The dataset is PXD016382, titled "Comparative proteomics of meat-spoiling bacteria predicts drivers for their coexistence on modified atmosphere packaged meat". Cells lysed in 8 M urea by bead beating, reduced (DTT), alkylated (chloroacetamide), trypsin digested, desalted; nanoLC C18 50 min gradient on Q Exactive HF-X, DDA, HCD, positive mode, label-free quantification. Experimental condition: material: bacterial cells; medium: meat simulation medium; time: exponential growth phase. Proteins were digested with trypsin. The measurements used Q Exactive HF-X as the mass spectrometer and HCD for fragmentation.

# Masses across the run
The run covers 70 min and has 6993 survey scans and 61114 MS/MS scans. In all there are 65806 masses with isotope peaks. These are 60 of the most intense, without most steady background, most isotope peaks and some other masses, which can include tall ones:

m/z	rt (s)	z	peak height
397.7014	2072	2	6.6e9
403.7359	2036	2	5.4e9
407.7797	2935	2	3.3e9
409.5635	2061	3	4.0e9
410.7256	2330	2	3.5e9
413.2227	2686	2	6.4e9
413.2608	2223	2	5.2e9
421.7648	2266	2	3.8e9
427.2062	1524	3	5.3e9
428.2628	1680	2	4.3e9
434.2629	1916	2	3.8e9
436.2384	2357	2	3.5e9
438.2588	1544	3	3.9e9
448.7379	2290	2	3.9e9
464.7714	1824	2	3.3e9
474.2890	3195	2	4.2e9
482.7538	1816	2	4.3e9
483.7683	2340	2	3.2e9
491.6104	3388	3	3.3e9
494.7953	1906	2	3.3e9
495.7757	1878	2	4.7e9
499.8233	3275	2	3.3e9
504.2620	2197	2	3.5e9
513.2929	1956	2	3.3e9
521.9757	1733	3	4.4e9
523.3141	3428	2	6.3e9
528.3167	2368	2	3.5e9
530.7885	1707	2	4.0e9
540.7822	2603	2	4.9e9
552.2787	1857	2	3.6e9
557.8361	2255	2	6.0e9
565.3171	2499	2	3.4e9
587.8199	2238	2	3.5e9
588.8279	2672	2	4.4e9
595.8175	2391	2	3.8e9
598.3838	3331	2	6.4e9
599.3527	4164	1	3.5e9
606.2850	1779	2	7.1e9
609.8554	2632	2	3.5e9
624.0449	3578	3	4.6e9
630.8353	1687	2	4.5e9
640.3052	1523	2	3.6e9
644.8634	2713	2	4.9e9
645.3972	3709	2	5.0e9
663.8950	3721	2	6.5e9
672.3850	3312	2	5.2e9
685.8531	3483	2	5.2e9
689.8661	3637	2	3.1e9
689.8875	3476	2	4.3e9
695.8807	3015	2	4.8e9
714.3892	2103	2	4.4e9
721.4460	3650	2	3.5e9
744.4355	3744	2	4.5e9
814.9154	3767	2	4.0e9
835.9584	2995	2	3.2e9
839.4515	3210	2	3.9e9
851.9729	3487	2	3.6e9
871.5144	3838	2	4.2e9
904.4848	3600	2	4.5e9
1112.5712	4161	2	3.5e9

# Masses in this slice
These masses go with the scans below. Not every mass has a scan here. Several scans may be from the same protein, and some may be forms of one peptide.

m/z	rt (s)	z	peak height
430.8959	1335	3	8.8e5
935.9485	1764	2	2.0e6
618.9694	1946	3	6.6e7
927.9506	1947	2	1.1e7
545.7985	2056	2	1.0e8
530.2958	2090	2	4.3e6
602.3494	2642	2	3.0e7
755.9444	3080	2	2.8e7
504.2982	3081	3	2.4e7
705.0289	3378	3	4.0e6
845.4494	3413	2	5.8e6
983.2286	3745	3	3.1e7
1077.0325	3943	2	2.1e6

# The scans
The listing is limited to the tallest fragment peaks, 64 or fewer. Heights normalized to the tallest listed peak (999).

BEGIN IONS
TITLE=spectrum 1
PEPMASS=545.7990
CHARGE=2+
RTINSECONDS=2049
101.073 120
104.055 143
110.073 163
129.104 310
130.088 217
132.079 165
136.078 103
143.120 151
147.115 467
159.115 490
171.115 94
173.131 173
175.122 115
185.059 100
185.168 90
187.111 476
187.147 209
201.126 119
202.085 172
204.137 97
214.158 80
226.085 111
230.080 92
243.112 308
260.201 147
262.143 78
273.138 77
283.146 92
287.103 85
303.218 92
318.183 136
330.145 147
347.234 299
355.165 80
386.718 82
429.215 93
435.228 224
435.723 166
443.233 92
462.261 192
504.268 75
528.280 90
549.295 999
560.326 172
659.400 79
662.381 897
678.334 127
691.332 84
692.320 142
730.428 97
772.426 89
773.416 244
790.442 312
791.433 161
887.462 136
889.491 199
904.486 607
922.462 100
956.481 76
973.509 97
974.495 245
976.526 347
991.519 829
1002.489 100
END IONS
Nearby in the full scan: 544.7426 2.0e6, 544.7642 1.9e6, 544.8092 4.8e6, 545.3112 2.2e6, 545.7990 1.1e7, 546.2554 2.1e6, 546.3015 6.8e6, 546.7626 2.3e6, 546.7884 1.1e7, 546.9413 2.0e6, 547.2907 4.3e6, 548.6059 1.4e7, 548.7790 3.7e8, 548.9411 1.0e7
Peak assignments:
Imm-Q: 101.073
y1-H2O: 129.104
y1-NH3: 130.088
y1: 147.115
a2: 159.115
int(LS-CO): 173.131
b2: 187.111
int(LS): 201.126
int(SN): 202.085
int(NQ): 243.112
y2: 260.201
b3-H2O: 283.146
int(SNQ): 330.145
y3: 347.234
y7-H2O²⁺: 386.718
b4: 429.215
int(SNQL): 443.233
y4: 462.261
y5: 549.295
y6: 662.381
y7-H2O: 772.426
y7-NH3: 773.416
y7: 790.442
y8-NH3: 887.462
y8: 904.486
y9-H2O: 973.509
y9-NH3: 974.495
y9: 991.519
Best candidate: VSNQLSDSLK (70%) or VSNQISDSLK (25%)

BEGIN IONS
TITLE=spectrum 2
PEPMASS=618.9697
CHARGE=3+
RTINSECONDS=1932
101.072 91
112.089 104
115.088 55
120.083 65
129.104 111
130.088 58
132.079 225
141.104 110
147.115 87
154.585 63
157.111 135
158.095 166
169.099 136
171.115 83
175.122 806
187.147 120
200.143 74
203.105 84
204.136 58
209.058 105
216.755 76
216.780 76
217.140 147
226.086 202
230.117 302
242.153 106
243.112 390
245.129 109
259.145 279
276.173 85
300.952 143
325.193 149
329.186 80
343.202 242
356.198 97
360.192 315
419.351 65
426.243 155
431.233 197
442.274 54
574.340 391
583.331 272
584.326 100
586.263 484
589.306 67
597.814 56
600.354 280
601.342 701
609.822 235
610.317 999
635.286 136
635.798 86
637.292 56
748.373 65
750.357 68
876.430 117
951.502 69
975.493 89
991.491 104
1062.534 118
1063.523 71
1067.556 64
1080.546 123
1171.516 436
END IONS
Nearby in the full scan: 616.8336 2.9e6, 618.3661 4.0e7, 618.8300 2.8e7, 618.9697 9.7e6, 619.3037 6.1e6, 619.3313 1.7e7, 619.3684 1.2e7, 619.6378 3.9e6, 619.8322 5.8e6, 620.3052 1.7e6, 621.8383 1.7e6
Peak assignments:
Imm-Q: 101.072
y1-H2O: 129.104
y1-NH3: 130.088
y1: 147.115
b2-NH3: 226.086
b2: 243.112
b3: 356.198
y10²⁺: 586.263
y11²⁺: 635.798
y5: 637.292
y13²⁺: 750.357
b10-H2O: 1063.523
y10: 1171.516
Best candidate: NQLTQVPADNHEETMK (90%)

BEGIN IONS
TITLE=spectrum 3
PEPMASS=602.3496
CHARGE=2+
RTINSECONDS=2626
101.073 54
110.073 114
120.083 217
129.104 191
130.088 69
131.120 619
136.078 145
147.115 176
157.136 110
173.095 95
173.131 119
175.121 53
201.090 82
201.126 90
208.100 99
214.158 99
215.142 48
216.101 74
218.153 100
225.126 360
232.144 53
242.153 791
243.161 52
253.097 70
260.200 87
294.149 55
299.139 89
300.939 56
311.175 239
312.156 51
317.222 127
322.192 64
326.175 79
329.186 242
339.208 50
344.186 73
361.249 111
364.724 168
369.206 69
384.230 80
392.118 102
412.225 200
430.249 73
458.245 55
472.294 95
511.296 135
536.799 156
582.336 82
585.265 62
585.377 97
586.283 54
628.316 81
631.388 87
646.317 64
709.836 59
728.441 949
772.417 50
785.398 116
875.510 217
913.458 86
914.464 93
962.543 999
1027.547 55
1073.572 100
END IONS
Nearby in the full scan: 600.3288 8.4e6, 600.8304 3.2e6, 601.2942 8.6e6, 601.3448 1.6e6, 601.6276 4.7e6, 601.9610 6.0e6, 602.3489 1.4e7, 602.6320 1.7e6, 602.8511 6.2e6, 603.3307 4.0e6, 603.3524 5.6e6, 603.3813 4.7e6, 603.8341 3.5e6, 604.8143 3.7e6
Peak assignments:
Imm-Q: 101.073
Imm-F: 120.083
y1-H2O: 129.104
y1-NH3: 130.088
y1: 147.115
y2-NH3: 201.126
a2: 214.158
int(QS): 216.101
y2: 218.153
b2-NH3: 225.126
b2: 242.153
int(PSN): 299.139
b3-H2O: 311.175
b3-NH3: 312.156
y3: 317.222
b3: 329.186
y7²⁺: 364.724
int(PSNI): 412.225
b4-H2O: 458.245
int(PSNIV): 511.296
y10-H2O²⁺: 536.799
int(PSNIVA): 582.336
y6: 631.388
y7: 728.441
y8: 875.510
y9: 962.543
y10-NH3: 1073.572
Best candidate: LQSFPSNIVAK (99%)

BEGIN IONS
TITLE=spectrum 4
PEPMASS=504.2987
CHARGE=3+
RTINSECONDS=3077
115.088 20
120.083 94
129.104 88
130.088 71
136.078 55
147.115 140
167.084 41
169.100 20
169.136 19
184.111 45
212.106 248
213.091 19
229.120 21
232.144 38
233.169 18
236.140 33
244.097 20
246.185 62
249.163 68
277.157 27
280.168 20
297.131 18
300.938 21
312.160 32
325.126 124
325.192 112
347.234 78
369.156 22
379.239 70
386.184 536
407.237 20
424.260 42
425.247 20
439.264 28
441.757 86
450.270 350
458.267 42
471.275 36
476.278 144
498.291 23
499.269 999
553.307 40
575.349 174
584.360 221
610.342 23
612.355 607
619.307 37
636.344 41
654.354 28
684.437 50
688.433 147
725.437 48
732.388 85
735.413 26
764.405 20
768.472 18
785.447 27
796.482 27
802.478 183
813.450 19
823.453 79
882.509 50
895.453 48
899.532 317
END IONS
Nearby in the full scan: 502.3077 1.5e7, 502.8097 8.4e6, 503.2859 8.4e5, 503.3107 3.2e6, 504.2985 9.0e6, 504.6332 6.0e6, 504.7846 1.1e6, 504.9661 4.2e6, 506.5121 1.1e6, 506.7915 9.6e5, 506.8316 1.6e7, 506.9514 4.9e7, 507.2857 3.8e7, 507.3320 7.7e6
Peak assignments:
y1-H2O: 129.104
y1-NH3: 130.088
y1: 147.115
int(PN-CO): 184.111
int(PN): 212.106
int(DL): 229.120
y2: 246.185
int(IPN): 325.192
y3: 347.234
b3-NH3: 369.156
b3: 386.184
int(PNLV): 424.260
int(DLIP): 439.264
y8-NH3²⁺: 441.757
y8²⁺: 450.270
y4-H2O: 458.267
a4: 471.275
y4: 476.278
parent-H2O³⁺: 498.291
b4: 499.269
int(PNLVE): 553.307
y5: 575.349
a5: 584.360
b5: 612.355
int(PNLVET): 654.354
y6: 688.433
y7-NH3: 785.447
y7: 802.478
b7: 823.453
y8-NH3: 882.509
y8: 899.532
Best candidate: RNDLIPNLVETVK (99%)

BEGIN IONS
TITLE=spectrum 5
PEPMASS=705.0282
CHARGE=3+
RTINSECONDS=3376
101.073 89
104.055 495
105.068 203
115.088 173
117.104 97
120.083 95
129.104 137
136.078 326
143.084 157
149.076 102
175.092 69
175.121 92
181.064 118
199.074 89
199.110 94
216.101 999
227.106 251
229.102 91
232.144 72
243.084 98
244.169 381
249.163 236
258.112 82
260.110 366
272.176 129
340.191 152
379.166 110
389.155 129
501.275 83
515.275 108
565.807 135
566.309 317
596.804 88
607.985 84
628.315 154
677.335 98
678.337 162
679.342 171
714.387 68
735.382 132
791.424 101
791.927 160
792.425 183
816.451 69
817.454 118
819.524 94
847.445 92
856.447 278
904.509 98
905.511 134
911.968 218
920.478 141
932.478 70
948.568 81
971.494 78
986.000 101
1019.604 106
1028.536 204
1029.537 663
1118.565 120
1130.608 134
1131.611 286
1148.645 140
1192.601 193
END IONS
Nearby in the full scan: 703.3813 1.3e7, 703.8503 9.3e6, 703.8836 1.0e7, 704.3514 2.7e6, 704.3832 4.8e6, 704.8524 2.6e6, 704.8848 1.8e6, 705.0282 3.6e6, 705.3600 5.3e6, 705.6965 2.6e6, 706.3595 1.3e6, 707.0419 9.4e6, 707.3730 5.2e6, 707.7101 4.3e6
Peak assignments:
Imm-Q: 101.073
Imm-M: 104.055
a2: 115.088
Imm-F: 120.083
y1-H2O: 129.104
b2: 143.084
y2: 244.169
int(MQE): 389.155
y4: 501.275
y10²⁺: 628.315
y6: 714.387
y12²⁺: 735.382
y13²⁺: 791.927
y13²⁺+i: 792.425
y14-H2O²⁺: 847.445
y14²⁺: 856.447
y15-NH3²⁺: 911.968
y15²⁺: 920.478
y8: 971.494
y16²⁺: 986.000
y9: 1118.565
Best candidate: AAMQEILTHFEQNVEQPK (99%)

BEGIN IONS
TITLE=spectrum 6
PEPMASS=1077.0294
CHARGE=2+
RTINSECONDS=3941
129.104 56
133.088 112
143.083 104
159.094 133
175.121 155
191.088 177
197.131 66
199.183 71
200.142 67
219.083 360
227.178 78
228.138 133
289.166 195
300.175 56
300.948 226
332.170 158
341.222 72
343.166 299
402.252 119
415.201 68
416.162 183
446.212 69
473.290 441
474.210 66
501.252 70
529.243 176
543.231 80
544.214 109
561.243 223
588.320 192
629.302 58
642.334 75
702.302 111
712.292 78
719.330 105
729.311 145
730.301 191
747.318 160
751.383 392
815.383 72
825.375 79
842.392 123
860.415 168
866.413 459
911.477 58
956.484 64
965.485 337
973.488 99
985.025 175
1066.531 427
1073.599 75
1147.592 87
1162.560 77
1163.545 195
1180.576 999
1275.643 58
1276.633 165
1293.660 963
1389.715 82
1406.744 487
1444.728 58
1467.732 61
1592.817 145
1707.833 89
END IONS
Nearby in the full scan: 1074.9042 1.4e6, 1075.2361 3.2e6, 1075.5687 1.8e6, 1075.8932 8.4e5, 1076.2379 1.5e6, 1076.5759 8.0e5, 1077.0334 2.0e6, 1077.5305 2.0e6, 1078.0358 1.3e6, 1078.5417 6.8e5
Peak assignments:
Imm-W: 159.094
y1: 175.121
a2: 191.088
int(LL-CO): 199.183
int(LN-CO): 200.142
b2: 219.083
int(LL): 227.178
int(LN): 228.138
y2: 289.166
int(WL): 300.175
b3: 332.170
int(LLN): 341.222
int(LND): 343.166
y3: 402.252
int(DWL): 415.201
int(NDW): 416.162
b4: 446.212
y4: 473.290
int(MLND): 474.210
b5-H2O: 543.231
b5-NH3: 544.214
b5: 561.243
y5: 588.320
a6: 719.330
b6-H2O: 729.311
b6-NH3: 730.301
b6: 747.318
y6: 751.383
b7-H2O: 842.392
b7: 860.415
y7: 866.413
y8: 965.485
b8: 973.488
y9: 1066.531
y10-H2O: 1162.560
y10-NH3: 1163.545
y10: 1180.576
y11-H2O: 1275.643
y11-NH3: 1276.633
y11: 1293.660
y12-NH3: 1389.715
y12: 1406.744
y13: 1592.817
y14: 1707.833
Best candidate: SMLNDWLLNTVDYDALNR (90%)

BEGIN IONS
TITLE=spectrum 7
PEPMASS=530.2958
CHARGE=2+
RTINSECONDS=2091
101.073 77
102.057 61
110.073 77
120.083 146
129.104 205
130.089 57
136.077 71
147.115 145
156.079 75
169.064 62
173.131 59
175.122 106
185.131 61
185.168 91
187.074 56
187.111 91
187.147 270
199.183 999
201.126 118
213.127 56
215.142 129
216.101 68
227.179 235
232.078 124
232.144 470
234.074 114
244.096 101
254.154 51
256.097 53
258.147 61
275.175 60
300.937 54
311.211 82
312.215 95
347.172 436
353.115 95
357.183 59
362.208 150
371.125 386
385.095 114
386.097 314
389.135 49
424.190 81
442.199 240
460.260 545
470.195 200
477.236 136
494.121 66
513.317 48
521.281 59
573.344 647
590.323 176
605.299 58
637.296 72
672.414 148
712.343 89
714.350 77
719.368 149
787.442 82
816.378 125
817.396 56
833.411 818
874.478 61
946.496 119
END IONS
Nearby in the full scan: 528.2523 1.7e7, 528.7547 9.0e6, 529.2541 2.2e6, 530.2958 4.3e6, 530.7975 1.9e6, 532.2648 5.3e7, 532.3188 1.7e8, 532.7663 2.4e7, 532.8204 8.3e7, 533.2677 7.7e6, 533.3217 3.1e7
Peak assignments:
Imm-Q: 101.073
Imm-E: 102.057
y1-H2O: 129.104
y1-NH3: 130.089
y1: 147.115
a2: 199.183
b2: 227.179
y2-NH3: 258.147
y2: 275.175
int(INE): 357.183
y3: 362.208
y4: 477.236
y5: 590.323
y6: 719.368
y7-NH3: 816.378
y7: 833.411
y8: 946.496
Best candidate: LINELDSQK (99%)

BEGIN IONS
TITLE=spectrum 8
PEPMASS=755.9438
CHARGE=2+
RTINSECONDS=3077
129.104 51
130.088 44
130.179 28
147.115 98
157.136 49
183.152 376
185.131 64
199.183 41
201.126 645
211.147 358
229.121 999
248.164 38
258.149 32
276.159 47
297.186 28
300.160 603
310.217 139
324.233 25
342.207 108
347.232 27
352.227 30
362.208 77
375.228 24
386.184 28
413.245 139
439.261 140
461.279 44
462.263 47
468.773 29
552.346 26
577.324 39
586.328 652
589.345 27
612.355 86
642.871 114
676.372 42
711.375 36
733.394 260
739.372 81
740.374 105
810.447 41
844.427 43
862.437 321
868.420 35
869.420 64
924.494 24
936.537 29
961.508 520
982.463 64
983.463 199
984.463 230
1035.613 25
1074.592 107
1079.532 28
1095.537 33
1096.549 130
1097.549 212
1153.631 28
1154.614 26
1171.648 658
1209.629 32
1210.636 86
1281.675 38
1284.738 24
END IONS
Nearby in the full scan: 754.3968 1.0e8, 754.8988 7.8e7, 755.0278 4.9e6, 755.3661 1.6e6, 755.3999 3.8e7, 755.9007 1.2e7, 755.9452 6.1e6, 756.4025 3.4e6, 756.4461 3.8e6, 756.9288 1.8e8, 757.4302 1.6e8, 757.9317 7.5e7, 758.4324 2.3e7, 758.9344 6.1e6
Same neutral mass as scan 4, in a different charge state and at about the same time. The peaks in common include scan 4's b3, b5, y1 and y3.
Peak assignments:
y1-H2O: 129.104
y1-NH3: 130.088
y1: 147.115
y3: 347.232
b3: 386.184
b8²⁺: 468.773
b5: 612.355
b8: 936.537
b9: 1035.613
Best candidate: RNDLIPNLVETVK (90%)
Probable second peptide in the scan: DLALLNEGGYSVEK, 2+, precursor 754.40. Ions: b2 229.121, y2 276.159, b3 300.160, y3 375.228, b4 413.245, y4 462.263, y7 739.372, y8 868.420, y9 982.463

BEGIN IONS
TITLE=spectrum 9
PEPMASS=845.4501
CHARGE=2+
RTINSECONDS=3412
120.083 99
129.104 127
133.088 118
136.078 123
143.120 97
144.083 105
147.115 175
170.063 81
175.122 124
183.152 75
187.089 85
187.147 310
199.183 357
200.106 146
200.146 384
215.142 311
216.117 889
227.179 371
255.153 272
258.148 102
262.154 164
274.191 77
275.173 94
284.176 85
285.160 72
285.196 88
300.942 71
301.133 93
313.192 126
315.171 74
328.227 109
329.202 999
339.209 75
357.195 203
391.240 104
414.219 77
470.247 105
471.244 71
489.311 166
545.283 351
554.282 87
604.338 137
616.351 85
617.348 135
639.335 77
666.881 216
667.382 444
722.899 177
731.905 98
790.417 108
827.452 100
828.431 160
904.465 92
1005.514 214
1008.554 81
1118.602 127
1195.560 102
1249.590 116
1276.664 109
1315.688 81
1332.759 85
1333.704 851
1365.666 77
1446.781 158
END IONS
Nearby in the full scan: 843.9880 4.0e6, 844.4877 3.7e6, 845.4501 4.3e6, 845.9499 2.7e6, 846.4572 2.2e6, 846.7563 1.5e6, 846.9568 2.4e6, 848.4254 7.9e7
Peak assignments:
Imm-F: 120.083
y1-H2O: 129.104
Imm-Y: 136.078
y1: 147.115
a2: 187.147
b2: 215.142
b3: 328.227
y10: 1249.590
Best candidate: TIILSGYQEFDYIK (35%)

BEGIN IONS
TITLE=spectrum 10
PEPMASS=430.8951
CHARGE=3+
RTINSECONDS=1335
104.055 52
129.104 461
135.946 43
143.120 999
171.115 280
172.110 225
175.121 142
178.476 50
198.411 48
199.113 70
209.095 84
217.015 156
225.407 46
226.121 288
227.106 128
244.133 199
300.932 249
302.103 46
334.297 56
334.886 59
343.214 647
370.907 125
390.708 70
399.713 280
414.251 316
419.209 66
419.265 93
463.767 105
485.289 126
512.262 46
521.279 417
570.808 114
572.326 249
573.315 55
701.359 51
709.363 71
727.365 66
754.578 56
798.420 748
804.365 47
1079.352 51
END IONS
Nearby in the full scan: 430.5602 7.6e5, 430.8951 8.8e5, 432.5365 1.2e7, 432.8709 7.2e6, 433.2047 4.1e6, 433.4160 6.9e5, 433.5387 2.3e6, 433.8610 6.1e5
Peak assignments: -
Best candidate: no confident match

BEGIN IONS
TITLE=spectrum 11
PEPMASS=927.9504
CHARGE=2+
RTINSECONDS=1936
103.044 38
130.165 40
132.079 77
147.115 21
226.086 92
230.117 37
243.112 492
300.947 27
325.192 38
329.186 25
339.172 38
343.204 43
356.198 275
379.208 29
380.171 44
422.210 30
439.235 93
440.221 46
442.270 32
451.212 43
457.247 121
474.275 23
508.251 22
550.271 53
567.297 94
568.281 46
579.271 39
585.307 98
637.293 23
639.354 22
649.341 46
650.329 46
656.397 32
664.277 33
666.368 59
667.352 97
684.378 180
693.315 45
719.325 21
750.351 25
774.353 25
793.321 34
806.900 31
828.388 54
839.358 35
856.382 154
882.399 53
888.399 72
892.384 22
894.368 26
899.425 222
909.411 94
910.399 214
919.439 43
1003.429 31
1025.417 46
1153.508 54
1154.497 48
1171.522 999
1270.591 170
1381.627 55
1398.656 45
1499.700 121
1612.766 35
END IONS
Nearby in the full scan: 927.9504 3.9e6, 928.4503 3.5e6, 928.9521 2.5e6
Same neutral mass as scan 2, at another charge and at about the same time. Shared peaks include that scan's b2, b3, y1, y5, y10 and y13²⁺.
Peak assignments:
y1: 147.115
b2-NH3: 226.086
int(TQ): 230.117
b2: 243.112
int(QVP): 325.192
int(TQV): 329.186
b3-NH3: 339.172
int(QLT): 343.204
b3: 356.198
y3: 379.208
b4-H2O: 439.235
b4-NH3: 440.221
int(LTQV): 442.270
b4: 457.247
y4: 508.251
b5-H2O: 567.297
b5-NH3: 568.281
b5: 585.307
y5: 637.293
int(PADNHE): 664.277
b6-H2O: 666.368
b6-NH3: 667.352
b6: 684.378
y13²⁺: 750.351
y6: 774.353
y14²⁺: 806.900
y7: 888.399
parent-NH3²⁺: 919.439
y8: 1003.429
y10-H2O: 1153.508
y10-NH3: 1154.497
y10: 1171.522
y11: 1270.591
y12-NH3: 1381.627
y12: 1398.656
y13: 1499.700
Best candidate: NQLTQVPADNHEETMK (99%)

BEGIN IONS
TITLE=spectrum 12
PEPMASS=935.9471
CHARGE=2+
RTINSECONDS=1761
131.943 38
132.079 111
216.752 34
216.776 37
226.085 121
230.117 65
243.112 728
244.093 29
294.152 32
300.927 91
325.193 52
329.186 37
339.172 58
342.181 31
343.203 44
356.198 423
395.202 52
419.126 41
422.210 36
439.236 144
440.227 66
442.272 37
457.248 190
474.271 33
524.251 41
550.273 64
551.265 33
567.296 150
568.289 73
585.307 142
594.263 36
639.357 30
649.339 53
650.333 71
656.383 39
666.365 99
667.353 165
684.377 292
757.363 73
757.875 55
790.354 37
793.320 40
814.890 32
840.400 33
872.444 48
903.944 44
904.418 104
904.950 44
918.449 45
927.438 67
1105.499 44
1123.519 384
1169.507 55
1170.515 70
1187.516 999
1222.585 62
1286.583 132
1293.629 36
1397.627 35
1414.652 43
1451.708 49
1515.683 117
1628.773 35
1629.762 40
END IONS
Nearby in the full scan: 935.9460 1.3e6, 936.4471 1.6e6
Relative to scan 2, this peptide measures about 15.99 Da heavier. Recurring here: that scan's b2 and b3. Shifted by that mass, divided by the ion's charge: scan 2's y10 to 1187.516, y10²⁺ to 594.263.
Peak assignments:
b2-NH3: 226.085
int(TQ): 230.117
b2: 243.112
y2: 294.152
int(QVP): 325.193
int(TQV): 329.186
b3-NH3: 339.172
int(QLT): 343.203
b3: 356.198
y3: 395.202
b4-H2O: 439.236
b4-NH3: 440.227
int(LTQV): 442.272
b4: 457.248
y4: 524.251
b5-H2O: 567.296
b5: 585.307
y10²⁺: 594.263
a6: 656.383
b6-H2O: 666.365
b6-NH3: 667.353
b6: 684.377
y6: 790.354
y14²⁺: 814.890
y7-CH4SO: 840.400
parent-CH4SO²⁺: 903.944
parent-NH3²⁺: 927.438
y10-CH4SO: 1123.519
y10-H2O: 1169.507
y10-H2O+i: 1170.515
y10: 1187.516
y11-CH4SO: 1222.585
y11: 1286.583
y12-NH3: 1397.627
y12: 1414.652
y13: 1515.683
y14: 1628.773
Best candidate: NQLTQVPADNHEETM(+15.99)K (99%)

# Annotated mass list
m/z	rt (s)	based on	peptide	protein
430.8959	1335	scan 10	unassigned	-
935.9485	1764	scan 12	NQLTQVPADNHEETM(+15.99)K	LemA family protein (A0A2R7ZW57)
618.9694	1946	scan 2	NQLTQVPADNHEETMK	LemA family protein (A0A2R7ZW57)
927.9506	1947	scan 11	NQLTQVPADNHEETMK	LemA family protein (A0A2R7ZW57)
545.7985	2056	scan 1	VSNQLSDSLK (I or L uncertain)	LemA family protein (A0A2R7ZW57)
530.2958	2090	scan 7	LINELDSQK	DNA-binding response regulator (A0A7Z8D047)
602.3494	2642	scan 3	LQSFPSNIVAK	LemA family protein (A0A2R7ZW57)
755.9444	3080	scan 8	RNDLIPNLVETVK	LemA family protein (A0A2R7ZW57)
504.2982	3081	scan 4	RNDLIPNLVETVK	LemA family protein (A0A2R7ZW57)
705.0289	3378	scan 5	AAMQEILTHFEQNVEQPK	DNA-binding response regulator (A0A7Z8D047)
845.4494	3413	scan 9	TIILSGYQEFDYIK (only a guess)	DNA-binding response regulator (A0A7Z8D047), if the peptide is right
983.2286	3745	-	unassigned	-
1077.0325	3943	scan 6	SMLNDWLLNTVDYDALNR	DNA-binding response regulator (A0A7Z8D047)

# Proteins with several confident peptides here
- Scans 1, 2, 3, 4, 8, 11 and 12: 4 peptides of LemA family protein (CKN69_08960, A0A2R7ZW57). These scans cover residues 45-57, 75-100 and 150-160 of its 184 residues.
- Scans 5, 6 and 7: 3 peptides of DNA-binding response regulator (CKN69_04175, A0A7Z8D047). These scans cover residues 119-127, 139-156 and 297-314 of its 483 residues. Scan 9 may belong here too.